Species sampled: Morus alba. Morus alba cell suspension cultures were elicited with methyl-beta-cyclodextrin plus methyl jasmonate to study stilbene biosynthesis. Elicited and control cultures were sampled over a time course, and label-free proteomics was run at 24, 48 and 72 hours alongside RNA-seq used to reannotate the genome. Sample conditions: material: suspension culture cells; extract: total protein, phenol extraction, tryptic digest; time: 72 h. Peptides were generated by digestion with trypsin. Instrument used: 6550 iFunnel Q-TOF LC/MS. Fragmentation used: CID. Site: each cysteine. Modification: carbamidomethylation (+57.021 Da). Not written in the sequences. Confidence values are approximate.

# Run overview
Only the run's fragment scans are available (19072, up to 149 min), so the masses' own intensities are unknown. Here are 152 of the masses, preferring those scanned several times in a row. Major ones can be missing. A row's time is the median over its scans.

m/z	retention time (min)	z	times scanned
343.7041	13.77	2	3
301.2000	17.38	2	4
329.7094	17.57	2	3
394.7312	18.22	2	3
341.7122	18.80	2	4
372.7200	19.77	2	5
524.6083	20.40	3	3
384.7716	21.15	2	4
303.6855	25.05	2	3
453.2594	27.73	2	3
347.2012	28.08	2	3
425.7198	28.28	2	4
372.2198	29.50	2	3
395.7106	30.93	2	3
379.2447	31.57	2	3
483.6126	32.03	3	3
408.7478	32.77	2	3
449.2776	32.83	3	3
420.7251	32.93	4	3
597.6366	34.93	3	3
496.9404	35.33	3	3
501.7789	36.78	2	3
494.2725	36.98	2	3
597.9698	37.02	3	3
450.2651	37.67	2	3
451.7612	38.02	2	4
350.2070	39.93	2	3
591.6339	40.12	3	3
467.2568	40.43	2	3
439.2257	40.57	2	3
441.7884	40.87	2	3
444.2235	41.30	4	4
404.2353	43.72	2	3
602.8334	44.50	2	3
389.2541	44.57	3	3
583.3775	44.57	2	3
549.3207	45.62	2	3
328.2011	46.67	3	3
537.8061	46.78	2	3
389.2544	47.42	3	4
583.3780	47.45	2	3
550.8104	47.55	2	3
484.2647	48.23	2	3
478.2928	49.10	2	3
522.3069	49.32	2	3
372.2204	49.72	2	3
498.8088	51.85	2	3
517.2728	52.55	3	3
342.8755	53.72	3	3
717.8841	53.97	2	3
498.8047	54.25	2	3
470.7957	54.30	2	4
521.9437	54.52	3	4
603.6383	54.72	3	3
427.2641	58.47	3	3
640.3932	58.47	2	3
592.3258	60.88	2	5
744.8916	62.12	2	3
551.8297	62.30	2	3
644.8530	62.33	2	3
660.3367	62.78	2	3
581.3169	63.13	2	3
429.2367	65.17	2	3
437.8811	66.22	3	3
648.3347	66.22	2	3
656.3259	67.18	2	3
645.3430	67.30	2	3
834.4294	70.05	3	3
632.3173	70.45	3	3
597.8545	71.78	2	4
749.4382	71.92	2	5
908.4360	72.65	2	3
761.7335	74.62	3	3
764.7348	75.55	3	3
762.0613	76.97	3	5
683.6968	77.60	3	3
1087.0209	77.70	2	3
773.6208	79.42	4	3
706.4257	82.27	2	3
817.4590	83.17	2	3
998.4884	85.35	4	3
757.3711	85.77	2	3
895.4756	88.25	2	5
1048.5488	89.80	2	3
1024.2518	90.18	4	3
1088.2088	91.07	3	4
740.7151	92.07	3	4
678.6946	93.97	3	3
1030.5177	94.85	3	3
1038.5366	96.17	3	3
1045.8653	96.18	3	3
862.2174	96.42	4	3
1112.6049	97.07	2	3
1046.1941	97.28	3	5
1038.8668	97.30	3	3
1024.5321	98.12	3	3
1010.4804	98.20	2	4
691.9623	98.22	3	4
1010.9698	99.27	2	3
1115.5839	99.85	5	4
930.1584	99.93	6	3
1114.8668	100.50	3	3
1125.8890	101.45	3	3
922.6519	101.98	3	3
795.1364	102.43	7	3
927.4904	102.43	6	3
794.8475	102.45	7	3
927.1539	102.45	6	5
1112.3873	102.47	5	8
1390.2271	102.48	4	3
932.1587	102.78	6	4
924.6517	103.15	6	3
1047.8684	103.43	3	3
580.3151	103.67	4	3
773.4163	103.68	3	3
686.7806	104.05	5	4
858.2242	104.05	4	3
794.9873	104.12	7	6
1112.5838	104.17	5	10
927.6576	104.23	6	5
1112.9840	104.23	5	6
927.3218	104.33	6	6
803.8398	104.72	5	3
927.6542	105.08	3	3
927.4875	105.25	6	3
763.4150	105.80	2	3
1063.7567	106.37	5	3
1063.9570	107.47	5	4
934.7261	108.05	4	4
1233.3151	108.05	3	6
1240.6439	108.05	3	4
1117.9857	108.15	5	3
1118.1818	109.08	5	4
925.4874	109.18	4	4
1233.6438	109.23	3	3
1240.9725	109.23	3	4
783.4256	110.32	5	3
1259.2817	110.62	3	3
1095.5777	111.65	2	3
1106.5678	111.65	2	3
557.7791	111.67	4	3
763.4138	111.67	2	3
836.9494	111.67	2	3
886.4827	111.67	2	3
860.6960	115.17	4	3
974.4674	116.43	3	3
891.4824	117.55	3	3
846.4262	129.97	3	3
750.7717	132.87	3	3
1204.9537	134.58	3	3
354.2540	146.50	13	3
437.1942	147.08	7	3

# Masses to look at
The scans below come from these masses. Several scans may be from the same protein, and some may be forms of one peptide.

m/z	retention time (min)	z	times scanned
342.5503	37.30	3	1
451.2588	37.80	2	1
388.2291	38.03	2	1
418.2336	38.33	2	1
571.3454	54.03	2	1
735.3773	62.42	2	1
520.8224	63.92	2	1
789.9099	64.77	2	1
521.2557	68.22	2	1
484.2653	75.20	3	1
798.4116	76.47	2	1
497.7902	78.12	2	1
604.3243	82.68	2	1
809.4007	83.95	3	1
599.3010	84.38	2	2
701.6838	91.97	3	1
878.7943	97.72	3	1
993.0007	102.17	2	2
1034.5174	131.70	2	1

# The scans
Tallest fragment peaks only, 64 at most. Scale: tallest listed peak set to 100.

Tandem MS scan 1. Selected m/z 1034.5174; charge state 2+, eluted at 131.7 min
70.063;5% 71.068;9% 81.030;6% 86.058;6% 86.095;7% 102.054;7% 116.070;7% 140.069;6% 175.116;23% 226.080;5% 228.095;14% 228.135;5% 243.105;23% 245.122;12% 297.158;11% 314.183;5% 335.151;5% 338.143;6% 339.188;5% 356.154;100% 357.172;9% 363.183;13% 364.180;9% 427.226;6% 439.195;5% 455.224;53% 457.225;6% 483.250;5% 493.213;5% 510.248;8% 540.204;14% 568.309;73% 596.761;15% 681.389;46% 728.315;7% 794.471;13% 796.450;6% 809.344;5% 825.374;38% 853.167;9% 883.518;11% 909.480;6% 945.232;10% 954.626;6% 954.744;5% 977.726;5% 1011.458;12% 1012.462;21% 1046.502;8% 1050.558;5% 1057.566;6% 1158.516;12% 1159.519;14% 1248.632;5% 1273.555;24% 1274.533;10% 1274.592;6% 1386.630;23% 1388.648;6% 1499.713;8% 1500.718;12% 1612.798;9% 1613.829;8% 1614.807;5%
Putative peptide: [+42.0106]-ANEVILLDFWPSMFGMR
P(correct): 90%
Not ruled out: -
Source protein: a variant or close relative of Glutathione S-transferase (L484_002960, W9RU43, Morus notabilis)
Peaks accounted for:
- 175.12: y1
- 363.18: y3
- 510.25: y4
- 728.32: y6
- 825.37: y7
- 1011.46: y8
- 1158.52: y9
- 1273.56: y10
- 1386.63: y11
- 1499.71: y12
- 1612.80: y13
- 228.10: b2
- 1057.57: b9
- 493.21: y4-17
- 70.06: imm P
- 86.10: imm L/I
- 102.05: imm E
- 1159.52: y9 isotope
- 1500.72: y12 isotope

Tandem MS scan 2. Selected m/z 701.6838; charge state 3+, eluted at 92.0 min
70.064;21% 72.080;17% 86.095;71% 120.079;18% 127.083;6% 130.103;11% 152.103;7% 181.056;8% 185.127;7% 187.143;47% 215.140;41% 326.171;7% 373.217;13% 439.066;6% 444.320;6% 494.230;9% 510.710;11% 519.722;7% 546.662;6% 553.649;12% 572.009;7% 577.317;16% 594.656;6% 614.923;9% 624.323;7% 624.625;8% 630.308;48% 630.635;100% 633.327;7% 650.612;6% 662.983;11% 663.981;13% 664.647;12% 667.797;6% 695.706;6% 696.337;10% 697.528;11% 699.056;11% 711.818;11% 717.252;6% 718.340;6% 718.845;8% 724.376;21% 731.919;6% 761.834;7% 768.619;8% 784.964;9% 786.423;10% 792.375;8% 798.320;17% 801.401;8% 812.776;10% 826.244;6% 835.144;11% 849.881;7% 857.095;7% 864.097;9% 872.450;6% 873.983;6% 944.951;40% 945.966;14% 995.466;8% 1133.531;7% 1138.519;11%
Putative peptide: ITPNELAEADGFVFGFPTR plus a sodium ion in place of a proton (+21.982 Da), site not determined
P(correct): 35%
Not ruled out: -
Source protein: NAD(P)H dehydrogenase (quinone) (L484_002936, W9SHP8, Morus notabilis), if the peptide is right
Peaks accounted for:
- 373.22: y3
- 577.32: y5
- 724.38: y6
- 718.34: y13(2+)
- 944.95: y17(2+)
- 995.47: y18(2+)
- 663.98: y18(3+)
- 215.14: b2
- 1133.53: b11
- 187.14: a2
- 70.06: imm P
- 72.08: imm V
- 86.10: imm L/I
- 120.08: imm F
- 718.85: y13(2+) isotope

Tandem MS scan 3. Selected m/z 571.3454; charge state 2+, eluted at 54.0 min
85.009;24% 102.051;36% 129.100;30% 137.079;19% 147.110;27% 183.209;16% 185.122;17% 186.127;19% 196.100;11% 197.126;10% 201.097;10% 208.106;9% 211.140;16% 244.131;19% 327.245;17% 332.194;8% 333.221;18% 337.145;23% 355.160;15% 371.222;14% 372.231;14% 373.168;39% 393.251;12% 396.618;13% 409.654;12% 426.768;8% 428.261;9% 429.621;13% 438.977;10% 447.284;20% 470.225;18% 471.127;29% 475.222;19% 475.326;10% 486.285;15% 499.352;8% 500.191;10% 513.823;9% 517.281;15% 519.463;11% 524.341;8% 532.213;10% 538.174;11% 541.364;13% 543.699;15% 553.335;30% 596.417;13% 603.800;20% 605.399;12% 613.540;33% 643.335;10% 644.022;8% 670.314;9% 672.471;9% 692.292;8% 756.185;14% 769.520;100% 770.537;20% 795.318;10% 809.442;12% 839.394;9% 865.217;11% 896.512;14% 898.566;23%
Putative peptide: [+27.9949]-SKEPILLSVK
P(correct): 70%
Not ruled out: S[+27.9949]KEPILLSVK (15%)
Source protein: Histone deacetylase HDT1 (L484_003291, W9R3F0, Morus notabilis)
Peaks accounted for (best match):
- 672.47: y6
- 769.52: y7
- 898.57: y8
- 513.82: y9(2+)
- 244.13: b2
- 373.17: b3
- 470.23: b4
- 896.51: b8
- 541.36: y5-18
- 355.16: b3-18

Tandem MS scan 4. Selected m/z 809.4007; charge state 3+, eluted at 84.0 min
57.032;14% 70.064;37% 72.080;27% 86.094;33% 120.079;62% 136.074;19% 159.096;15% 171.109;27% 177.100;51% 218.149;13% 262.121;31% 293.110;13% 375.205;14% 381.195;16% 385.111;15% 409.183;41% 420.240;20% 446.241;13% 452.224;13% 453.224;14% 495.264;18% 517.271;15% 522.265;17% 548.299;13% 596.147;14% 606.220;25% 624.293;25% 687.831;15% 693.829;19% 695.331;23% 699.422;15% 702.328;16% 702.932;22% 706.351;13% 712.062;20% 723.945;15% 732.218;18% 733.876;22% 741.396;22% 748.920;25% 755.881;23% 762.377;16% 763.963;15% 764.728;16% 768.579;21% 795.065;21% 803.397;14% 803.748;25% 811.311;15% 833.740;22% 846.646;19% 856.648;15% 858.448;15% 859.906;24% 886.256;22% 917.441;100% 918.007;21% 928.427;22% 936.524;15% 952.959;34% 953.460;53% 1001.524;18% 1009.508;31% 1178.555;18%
Putative peptide: GFGFIAPYDGGEDLFVHQTSIR
P(correct): 60%
Not ruled out: -
Source protein: Glycine-rich protein 2b (L484_020155, W9QN36, Morus notabilis), if the peptide is right
Peaks accounted for:
- 741.40: y6
- 917.44: y16(2+)
- 952.96: y17(2+)
- 1009.51: y18(2+)
- 262.12: b3
- 409.18: b4
- 522.27: b5
- 859.91: y15-18(2+)
- 177.10: a2
- 803.40: prec-18(3+)
- 70.06: imm P
- 72.08: imm V
- 86.09: imm L/I
- 120.08: imm F
- 136.07: imm Y
- 953.46: y17(2+) isotope

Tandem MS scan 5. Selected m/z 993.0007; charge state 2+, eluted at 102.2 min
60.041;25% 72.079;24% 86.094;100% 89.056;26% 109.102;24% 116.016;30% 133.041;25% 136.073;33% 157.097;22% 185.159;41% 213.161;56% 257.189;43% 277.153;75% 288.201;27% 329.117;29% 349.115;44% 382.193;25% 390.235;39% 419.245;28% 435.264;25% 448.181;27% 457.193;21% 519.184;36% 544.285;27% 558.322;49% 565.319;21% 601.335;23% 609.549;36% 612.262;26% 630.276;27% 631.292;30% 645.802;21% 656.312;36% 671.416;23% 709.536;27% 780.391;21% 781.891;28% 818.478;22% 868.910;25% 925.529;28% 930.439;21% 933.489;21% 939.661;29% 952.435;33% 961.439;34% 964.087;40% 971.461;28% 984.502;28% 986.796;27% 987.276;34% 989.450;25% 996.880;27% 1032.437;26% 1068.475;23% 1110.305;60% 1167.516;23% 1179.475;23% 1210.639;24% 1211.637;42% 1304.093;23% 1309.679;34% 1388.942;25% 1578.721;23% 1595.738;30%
Putative peptide: YLLPALFDPSTSTCSTLV
P(correct): 90%
Not ruled out: -
Source protein: Protein EXORDIUM (L484_012732, W9RWH6, Morus notabilis)
Peaks accounted for:
- 419.25: y4
- 1167.52: y11
- 1595.74: y15
- 277.15: b2
- 390.24: b3
- 558.32: b5
- 671.42: b6
- 818.48: b7
- 933.49: b8
- 984.50: prec-17(2+)
- 349.12: int(STC)
- 72.08: imm V
- 86.09: imm L/I
- 133.04: imm C(cam)
- 136.07: imm Y

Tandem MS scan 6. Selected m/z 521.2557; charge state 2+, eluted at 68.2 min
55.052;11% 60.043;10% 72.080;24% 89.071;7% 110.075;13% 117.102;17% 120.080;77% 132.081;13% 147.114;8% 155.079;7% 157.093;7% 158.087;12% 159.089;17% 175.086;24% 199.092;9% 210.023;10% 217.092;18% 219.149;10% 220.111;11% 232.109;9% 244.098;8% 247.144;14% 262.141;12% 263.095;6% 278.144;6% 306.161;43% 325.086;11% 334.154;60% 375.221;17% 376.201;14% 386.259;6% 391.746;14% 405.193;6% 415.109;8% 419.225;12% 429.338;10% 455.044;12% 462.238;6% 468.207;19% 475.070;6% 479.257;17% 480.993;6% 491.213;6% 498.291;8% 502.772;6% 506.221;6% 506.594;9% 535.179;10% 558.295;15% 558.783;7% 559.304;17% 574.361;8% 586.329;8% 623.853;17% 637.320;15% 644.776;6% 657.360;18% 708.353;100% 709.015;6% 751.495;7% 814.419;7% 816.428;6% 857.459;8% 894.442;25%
Putative peptide: FWADFIDK
P(correct): 99%
Not ruled out: -
Source protein: Glutathione S-transferase (L484_002960, W9RU43, Morus notabilis)
Peaks accounted for:
- 147.11: y1
- 262.14: y2
- 375.22: y3
- 637.32: y5
- 708.35: y6
- 894.44: y7
- 334.15: b2
- 405.19: b3
- 306.16: a2
- 491.21: int(DFID)
- 120.08: imm F
- 159.09: imm W

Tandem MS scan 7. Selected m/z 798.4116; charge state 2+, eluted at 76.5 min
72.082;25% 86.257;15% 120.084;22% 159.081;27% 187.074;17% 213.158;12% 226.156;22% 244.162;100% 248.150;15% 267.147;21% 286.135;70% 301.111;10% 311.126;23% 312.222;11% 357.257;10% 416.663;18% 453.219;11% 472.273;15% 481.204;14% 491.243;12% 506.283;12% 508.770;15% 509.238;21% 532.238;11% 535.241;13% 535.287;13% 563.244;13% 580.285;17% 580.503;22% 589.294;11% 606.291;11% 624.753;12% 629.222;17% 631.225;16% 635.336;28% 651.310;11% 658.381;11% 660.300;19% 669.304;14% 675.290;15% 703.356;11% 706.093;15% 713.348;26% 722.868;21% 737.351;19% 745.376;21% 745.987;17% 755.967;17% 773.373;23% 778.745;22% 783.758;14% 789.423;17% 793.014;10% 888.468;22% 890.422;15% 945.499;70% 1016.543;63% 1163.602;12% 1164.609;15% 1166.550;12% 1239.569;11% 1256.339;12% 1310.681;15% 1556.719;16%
Putative peptide: DAVFFAGGPVYDIPK
P(correct): 99%
Not ruled out: -
Source protein: Peroxidase (L484_013081, W9RCB0, Morus notabilis)
Peaks accounted for:
- 244.16: y2
- 472.27: y4
- 635.34: y5
- 888.47: y8
- 945.50: y9
- 1016.54: y10
- 508.77: y10(2+)
- 1163.60: y11
- 1310.68: y12
- 187.07: b2
- 286.14: b3
- 580.29: b5
- 651.31: b6
- 1239.57: b12
- 226.16: y2-18
- 491.24: int(VYDI)
- 72.08: imm V
- 1164.61: y11 isotope

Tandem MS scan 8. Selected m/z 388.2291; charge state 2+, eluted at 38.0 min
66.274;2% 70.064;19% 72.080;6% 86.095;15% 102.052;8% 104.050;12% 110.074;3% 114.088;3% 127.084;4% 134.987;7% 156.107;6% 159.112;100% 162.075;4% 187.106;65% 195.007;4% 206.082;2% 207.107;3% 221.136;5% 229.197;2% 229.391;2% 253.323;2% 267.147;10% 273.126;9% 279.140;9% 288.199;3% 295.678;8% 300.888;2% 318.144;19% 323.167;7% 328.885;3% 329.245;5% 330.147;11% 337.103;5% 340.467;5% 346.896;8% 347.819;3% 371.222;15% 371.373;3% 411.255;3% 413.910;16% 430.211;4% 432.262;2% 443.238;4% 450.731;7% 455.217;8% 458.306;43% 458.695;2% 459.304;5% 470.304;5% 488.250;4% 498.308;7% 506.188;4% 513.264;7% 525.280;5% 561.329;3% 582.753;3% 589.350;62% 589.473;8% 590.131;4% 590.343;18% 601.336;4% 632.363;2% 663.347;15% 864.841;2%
Putative peptide: SVMAVIR
P(correct): 70%
Not ruled out: -
Source protein: Protein ROOT HAIR DEFECTIVE 3 homolog (L484_005098, W9S4A8, Morus notabilis), if the peptide is right
Peaks accounted for:
- 288.20: y2
- 458.31: y4
- 589.35: y5
- 187.11: b2
- 318.14: b3
- 488.25: b5
- 601.34: b6
- 159.11: a2
- 72.08: imm V
- 86.10: imm L/I
- 104.05: imm M

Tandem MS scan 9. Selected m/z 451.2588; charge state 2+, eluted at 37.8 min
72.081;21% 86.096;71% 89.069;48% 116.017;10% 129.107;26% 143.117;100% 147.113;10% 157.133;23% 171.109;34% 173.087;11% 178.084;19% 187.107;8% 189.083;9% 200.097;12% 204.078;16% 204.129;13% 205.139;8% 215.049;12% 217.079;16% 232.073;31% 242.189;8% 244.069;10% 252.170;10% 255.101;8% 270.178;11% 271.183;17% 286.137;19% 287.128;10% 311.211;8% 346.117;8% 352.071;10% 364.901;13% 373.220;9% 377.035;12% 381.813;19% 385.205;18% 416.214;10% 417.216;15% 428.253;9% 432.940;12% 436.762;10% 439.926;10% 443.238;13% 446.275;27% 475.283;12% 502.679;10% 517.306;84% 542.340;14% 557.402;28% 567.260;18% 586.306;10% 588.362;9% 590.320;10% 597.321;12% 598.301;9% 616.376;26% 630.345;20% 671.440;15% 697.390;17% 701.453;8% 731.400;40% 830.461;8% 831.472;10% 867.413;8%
Putative peptide: AVDVASLAR
P(correct): 99%
Not ruled out: -
Source protein: Glycine-rich protein 2b (L484_020155, W9QN36, Morus notabilis)
Peaks accounted for:
- 446.28: y4
- 517.31: y5
- 616.38: y6
- 731.40: y7
- 830.46: y8
- 171.11: b2
- 286.14: b3
- 385.21: b4
- 428.25: y4-18
- 143.12: a2
- 72.08: imm V
- 86.10: imm L/I
Further peaks fit a co-eluting peptide: ACNALLLK, 2+, precursor 451.76. Ions: y1 147.11, b2 232.07, b3 346.12, y5 557.40, y6 671.44, y7 831.47

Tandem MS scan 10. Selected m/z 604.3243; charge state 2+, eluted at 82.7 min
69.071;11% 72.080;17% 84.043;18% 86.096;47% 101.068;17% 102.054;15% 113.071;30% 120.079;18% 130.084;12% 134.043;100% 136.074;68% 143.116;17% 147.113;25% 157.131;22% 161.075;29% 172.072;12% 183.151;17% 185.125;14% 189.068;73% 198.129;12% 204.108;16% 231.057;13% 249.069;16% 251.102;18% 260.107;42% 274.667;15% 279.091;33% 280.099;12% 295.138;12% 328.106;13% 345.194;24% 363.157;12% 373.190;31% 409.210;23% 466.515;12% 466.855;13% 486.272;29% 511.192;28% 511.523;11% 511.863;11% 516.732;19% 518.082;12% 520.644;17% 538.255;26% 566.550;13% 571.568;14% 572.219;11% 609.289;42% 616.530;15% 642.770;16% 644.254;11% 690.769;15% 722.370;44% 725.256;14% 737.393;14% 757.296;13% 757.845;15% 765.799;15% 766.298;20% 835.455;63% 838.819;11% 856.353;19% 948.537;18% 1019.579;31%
Putative peptide: GMALLLAEFDK
P(correct): 99%
Not ruled out: -
Source protein: ATP synthase 24 kDa subunit (L484_005188, W9QC63, Morus notabilis)
Peaks accounted for:
- 147.11: y1
- 409.21: y3
- 538.26: y4
- 609.29: y5
- 722.37: y6
- 835.46: y7
- 948.54: y8
- 1019.58: y9
- 189.07: b2
- 260.11: b3
- 373.19: b4
- 486.27: b5
- 130.08: y1-17
- 161.08: a2
- 345.19: a4
- 86.10: imm L/I
- 102.05: imm E
- 120.08: imm F

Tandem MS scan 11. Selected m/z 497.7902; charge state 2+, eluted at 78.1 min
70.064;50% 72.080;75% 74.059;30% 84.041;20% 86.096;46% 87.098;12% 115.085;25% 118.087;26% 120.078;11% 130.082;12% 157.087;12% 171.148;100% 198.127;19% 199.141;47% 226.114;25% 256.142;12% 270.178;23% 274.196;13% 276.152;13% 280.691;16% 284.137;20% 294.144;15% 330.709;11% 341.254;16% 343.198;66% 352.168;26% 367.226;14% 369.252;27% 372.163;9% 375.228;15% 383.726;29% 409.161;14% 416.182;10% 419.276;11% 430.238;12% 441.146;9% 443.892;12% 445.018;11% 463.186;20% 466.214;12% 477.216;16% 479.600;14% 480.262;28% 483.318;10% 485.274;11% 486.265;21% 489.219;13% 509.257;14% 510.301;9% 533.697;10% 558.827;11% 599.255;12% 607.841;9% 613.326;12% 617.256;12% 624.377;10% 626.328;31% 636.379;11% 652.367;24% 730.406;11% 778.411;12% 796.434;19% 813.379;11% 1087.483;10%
Putative peptide: VVAVPWPQV
P(correct): 95%
Not ruled out: -
Source protein: Phytocyanin domain-containing protein (L484_026102, W9R807, Morus notabilis)
Peaks accounted for:
- 118.09: y1
- 343.20: y3
- 626.33: y5
- 796.43: y7
- 199.14: b2
- 270.18: b3
- 369.25: b4
- 171.15: a2
- 341.25: a4
- 480.26: int(VPWP)
- 70.06: imm P
- 72.08: imm V

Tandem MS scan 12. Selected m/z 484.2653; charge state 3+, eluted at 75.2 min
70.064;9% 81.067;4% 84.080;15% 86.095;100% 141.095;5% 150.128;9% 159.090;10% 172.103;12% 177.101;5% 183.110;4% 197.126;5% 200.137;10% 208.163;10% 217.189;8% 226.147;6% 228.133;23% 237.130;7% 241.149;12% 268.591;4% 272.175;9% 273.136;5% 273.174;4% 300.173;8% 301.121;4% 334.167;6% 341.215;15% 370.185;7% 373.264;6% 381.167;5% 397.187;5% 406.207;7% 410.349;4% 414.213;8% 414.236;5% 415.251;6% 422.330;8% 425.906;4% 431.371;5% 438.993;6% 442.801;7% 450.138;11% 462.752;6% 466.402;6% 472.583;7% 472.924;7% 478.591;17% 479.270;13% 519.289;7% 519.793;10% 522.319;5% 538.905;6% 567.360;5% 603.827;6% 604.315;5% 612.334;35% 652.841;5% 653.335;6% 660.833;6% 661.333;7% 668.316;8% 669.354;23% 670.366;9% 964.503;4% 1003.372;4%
Putative peptide: LNWLLHFGEPPK
P(correct): 99%
Not ruled out: -
Source protein: 2-hydroxyacyl-CoA lyase (L484_027106, W9S901, Morus notabilis)
Peaks accounted for:
- 341.22: y3
- 406.21: y7(2+)
- 519.29: y9(2+)
- 612.33: y10(2+)
- 669.35: y11(2+)
- 228.13: b2
- 414.21: b3
- 462.75: b7(2+)
- 604.32: b10(2+)
- 652.84: b11(2+)
- 603.83: y10-17(2+)
- 660.83: y11-17(2+)
- 397.19: b3-17
- 964.50: b8-17
- 200.14: a2
- 478.59: prec-17(3+)
- 70.06: imm P
- 84.08: imm K-17
- 86.10: imm L/I
- 159.09: imm W
- 661.33: y11-17(2+) isotope

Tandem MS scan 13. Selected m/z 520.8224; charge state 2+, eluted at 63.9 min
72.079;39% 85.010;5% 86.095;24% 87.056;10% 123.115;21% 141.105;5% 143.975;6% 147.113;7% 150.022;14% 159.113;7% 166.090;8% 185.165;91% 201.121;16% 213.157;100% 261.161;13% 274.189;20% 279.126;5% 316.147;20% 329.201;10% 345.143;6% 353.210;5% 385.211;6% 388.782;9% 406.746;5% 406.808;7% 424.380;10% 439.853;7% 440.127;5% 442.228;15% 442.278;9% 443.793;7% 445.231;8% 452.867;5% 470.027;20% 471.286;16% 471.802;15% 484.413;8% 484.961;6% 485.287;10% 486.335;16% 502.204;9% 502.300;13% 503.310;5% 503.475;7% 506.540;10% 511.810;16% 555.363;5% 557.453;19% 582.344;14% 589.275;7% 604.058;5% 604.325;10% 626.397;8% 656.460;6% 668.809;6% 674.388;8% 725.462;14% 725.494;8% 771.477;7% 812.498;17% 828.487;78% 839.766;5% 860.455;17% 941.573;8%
Putative peptide: VLGDGLLVVR
P(correct): 90%
Not ruled out: -
Source protein: Peptidyl-prolyl cis-trans isomerase (L484_023973, W9RB39, Morus notabilis)
Peaks accounted for:
- 274.19: y2
- 486.34: y4
- 771.48: y7
- 828.49: y8
- 941.57: y9
- 471.29: y9(2+)
- 213.16: b2
- 385.21: b4
- 442.23: b5
- 185.17: a2
- 511.81: prec-18(2+)
- 72.08: imm V
- 86.10: imm L/I

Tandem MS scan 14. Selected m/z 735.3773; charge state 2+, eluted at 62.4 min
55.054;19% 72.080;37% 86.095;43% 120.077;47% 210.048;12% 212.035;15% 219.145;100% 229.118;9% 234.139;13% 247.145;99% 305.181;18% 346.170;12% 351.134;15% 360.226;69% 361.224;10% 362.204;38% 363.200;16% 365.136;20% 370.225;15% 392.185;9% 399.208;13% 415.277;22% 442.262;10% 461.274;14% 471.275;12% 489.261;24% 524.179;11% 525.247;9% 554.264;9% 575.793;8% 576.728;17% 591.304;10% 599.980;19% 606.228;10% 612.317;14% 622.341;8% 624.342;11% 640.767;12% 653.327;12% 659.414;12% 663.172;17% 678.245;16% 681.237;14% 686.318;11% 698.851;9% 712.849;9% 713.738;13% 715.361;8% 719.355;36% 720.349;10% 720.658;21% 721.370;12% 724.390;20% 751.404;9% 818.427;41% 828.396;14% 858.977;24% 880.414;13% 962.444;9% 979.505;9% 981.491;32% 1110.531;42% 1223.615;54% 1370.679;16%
Putative peptide: VFLEYVEVEGASK
P(correct): 99%
Not ruled out: -
Source protein: Splicing factor U2af large subunit B (L484_014621, W9QYU1, Morus notabilis)
Peaks accounted for:
- 305.18: y3
- 362.20: y4
- 719.36: y7
- 818.43: y8
- 981.49: y9
- 1110.53: y10
- 1223.62: y11
- 612.32: y11(2+)
- 1370.68: y12
- 247.15: b2
- 360.23: b3
- 751.40: b6
- 979.51: b8
- 219.15: a2
- 229.12: int(VE)
- 72.08: imm V
- 86.10: imm L/I

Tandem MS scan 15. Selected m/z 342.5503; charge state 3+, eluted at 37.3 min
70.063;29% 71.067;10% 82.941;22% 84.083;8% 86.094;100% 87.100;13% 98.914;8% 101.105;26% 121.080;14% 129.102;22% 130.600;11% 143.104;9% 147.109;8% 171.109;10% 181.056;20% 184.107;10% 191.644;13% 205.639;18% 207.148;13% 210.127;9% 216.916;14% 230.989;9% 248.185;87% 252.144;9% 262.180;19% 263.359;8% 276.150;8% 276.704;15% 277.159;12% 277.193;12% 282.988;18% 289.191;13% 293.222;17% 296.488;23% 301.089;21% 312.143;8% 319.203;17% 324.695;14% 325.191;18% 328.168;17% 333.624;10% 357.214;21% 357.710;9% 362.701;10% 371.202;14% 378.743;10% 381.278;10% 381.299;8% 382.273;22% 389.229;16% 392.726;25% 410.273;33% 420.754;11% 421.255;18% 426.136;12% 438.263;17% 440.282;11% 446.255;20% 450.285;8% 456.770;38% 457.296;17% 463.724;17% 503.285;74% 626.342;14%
Putative peptide: LKAPLGGLEK
P(correct): 98%
Not ruled out: -
Source protein: 60S ribosomal protein L7-4 (L484_020085, W9RJF5, Morus notabilis)
Peaks accounted for:
- 147.11: y1
- 276.15: y2
- 389.23: y3
- 446.26: y4
- 503.29: y5
- 252.14: y5(2+)
- 357.21: y7(2+)
- 392.73: y8(2+)
- 456.77: y9(2+)
- 410.27: b4
- 205.64: b4(2+)
- 262.18: b5(2+)
- 319.20: b7(2+)
- 129.10: y1-18
- 70.06: imm P
- 86.09: imm L/I

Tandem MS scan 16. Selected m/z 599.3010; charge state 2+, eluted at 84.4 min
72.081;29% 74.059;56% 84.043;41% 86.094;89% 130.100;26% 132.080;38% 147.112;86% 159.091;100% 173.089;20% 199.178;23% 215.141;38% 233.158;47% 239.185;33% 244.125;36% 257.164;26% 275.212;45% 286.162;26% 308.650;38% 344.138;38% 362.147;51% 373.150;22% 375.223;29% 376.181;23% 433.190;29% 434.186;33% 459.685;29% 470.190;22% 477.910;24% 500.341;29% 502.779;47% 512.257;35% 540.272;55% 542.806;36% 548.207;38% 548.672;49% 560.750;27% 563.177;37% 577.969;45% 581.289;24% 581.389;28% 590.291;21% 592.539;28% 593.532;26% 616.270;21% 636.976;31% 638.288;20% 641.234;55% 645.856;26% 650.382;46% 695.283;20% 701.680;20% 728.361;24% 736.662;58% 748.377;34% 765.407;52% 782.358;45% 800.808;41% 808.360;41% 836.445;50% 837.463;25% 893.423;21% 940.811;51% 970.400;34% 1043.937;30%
Putative peptide: [+27.9949]-FWADFIDKK
P(correct): 85%
Not ruled out: -
Source protein: Glutathione S-transferase (L484_002960, W9RU43, Morus notabilis)
Peaks accounted for:
- 147.11: y1
- 650.38: y5
- 765.41: y6
- 836.45: y7
- 362.15: b2
- 548.21: b4
- 695.28: b5
- 808.36: b6
- 748.38: y6-17
- 344.14: b2-18
- 590.29: prec-18(2+)
- 373.15: int(WAD)
- 376.18: int(DFI)
- 86.09: imm L/I
- 159.09: imm W

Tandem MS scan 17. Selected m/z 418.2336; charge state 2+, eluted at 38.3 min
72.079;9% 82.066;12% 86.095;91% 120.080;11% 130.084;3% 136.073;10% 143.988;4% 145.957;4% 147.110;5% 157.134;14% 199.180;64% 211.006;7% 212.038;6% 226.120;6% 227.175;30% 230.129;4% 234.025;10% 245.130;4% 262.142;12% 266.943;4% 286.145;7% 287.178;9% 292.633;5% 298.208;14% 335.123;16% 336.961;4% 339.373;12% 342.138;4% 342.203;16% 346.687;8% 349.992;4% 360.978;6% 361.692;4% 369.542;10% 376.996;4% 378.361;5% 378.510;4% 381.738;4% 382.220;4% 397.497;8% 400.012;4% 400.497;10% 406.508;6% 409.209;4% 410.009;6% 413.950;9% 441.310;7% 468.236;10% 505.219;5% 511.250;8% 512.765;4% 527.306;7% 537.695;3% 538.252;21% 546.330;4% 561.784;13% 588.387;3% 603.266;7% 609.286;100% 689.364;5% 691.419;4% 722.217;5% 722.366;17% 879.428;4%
Against scan 10, the neutral mass is about 372.18 Da lighter. Recurring here: that scan's y1, y3, y4, y5 and y6.
Putative peptide: LLAEFDK
P(correct): 99%
Not ruled out: -
Source protein: ATP synthase 24 kDa subunit (L484_005188, W9QC63, Morus notabilis)
Peaks accounted for:
- 147.11: y1
- 262.14: y2
- 409.21: y3
- 538.25: y4
- 609.29: y5
- 722.37: y6
- 361.69: y6(2+)
- 227.18: b2
- 298.21: b3
- 689.36: b6
- 130.08: y1-17
- 199.18: a2
- 86.10: imm L/I
- 120.08: imm F

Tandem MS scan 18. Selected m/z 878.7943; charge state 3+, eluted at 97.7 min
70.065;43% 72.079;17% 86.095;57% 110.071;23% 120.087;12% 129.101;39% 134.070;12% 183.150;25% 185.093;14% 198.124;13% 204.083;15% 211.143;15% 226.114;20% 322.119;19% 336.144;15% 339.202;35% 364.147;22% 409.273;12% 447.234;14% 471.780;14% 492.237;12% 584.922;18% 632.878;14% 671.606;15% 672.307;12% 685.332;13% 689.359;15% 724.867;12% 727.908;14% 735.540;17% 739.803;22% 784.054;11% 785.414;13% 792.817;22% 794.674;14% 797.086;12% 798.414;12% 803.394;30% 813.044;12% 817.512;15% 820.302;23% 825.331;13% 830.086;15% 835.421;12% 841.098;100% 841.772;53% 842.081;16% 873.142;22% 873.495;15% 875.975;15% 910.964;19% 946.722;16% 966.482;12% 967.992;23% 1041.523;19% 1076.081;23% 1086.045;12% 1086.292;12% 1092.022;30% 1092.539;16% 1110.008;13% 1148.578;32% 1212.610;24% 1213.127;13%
Putative peptide: IPQLTFDLVFEKEFELTHNWK
P(correct): 90%
Not ruled out: -
Source protein: Histone deacetylase HDT1 (L484_003291, W9R3F0, Morus notabilis)
Peaks accounted for:
- 447.23: y3
- 685.33: y5
- 798.41: y6
- 967.99: y15(2+)
- 1041.52: y16(2+)
- 1092.02: y17(2+)
- 1148.58: y18(2+)
- 1212.61: y19(2+)
- 841.10: y20(3+)
- 211.14: b2
- 339.20: b3
- 129.10: y1-18
- 1086.05: b18-17(2+)
- 183.15: a2
- 364.15: int(TFD)
- 70.07: imm P
- 72.08: imm V
- 86.10: imm L/I
- 110.07: imm H

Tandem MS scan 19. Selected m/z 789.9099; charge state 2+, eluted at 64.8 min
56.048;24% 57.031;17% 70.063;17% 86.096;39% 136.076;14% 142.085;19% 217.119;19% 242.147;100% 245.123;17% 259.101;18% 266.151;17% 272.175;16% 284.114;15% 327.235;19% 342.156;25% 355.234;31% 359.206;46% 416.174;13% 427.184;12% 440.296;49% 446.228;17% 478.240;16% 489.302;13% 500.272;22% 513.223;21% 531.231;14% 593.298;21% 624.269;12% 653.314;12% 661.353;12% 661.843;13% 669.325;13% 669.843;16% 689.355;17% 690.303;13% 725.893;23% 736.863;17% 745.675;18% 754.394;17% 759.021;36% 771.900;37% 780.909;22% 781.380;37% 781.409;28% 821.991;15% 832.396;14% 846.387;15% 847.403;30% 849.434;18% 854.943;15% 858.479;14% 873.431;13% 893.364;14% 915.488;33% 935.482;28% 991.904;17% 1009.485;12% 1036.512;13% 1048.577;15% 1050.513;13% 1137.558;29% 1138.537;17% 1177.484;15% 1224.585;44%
Putative peptide: AGLLSSDQTLFSSPR
P(correct): 99%
Not ruled out: -
Source protein: Peroxidase (L484_013081, W9RCB0, Morus notabilis)
Peaks accounted for:
- 272.18: y2
- 359.21: y3
- 446.23: y4
- 593.30: y5
- 935.48: y8
- 1050.51: y9
- 1137.56: y10
- 1224.59: y11
- 725.89: y13(2+)
- 754.39: y14(2+)
- 242.15: b3
- 355.23: b4
- 873.43: b9
- 689.36: y6-17
- 780.91: prec-18(2+)
- 781.41: prec-17(2+)
- 70.06: imm P
- 86.10: imm L/I

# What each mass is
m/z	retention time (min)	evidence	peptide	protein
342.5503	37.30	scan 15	LKAPLGGLEK	60S ribosomal protein L7-4 (W9RJF5)
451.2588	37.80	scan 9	AVDVASLAR	Glycine-rich protein 2b (W9QN36)
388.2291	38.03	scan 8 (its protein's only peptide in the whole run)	SVMAVIR (uncertain)	Protein ROOT HAIR DEFECTIVE 3 homolog (W9S4A8), if the peptide is right (rests on one peptide)
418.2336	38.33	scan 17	LLAEFDK	ATP synthase 24 kDa subunit (W9QC63)
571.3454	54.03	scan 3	[+27.9949]-SKEPILLSVK (site uncertain)	Histone deacetylase HDT1 (W9R3F0)
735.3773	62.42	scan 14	VFLEYVEVEGASK	Splicing factor U2af large subunit B (W9QYU1)
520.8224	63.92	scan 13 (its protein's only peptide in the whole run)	VLGDGLLVVR	Peptidyl-prolyl cis-trans isomerase (W9RB39) (rests on one peptide)
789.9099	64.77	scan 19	AGLLSSDQTLFSSPR	Peroxidase (W9RCB0)
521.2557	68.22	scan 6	FWADFIDK	Glutathione S-transferase (W9RU43)
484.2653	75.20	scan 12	LNWLLHFGEPPK	2-hydroxyacyl-CoA lyase (W9S901)
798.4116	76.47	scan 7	DAVFFAGGPVYDIPK	Peroxidase (W9RCB0)
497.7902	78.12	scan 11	VVAVPWPQV	Phytocyanin domain-containing protein (W9R807)
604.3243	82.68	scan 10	GMALLLAEFDK	ATP synthase 24 kDa subunit (W9QC63)
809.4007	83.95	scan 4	GFGFIAPYDGGEDLFVHQTSIR (uncertain)	Glycine-rich protein 2b (W9QN36), if the peptide is right
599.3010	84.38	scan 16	[+27.9949]-FWADFIDKK	Glutathione S-transferase (W9RU43)
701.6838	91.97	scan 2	ITPNELAEADGFVFGFPTR plus a sodium ion in place of a proton (+21.982 Da), site not determined (only a guess)	NAD(P)H dehydrogenase (quinone) (W9SHP8), if the peptide is right
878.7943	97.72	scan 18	IPQLTFDLVFEKEFELTHNWK	Histone deacetylase HDT1 (W9R3F0)
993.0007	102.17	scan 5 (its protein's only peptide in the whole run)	YLLPALFDPSTSTCSTLV	Protein EXORDIUM (W9RWH6) (rests on one peptide)
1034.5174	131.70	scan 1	[+42.0106]-ANEVILLDFWPSMFGMR	a variant or close relative of Glutathione S-transferase (W9RU43)

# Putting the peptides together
- Scans 1, 6 and 16: 3 peptides of Glutathione S-transferase (L484_002960, W9RU43, Morus notabilis) or of its close relatives.
- Scans 3 and 18: 2 peptides of Histone deacetylase HDT1 (L484_003291, W9R3F0, Morus notabilis). These scans cover residues 38-47 and 63-83 of its 291 residues.
- Scans 7 and 19: 2 peptides of Peroxidase (L484_013081, W9RCB0, Morus notabilis). These scans cover residues 160-174 and 285-299 of its 370 residues.
- Scans 10 and 17: 2 peptides of ATP synthase 24 kDa subunit (L484_005188, W9QC63, Morus notabilis). These scans cover residues 268-278 of its 343 residues.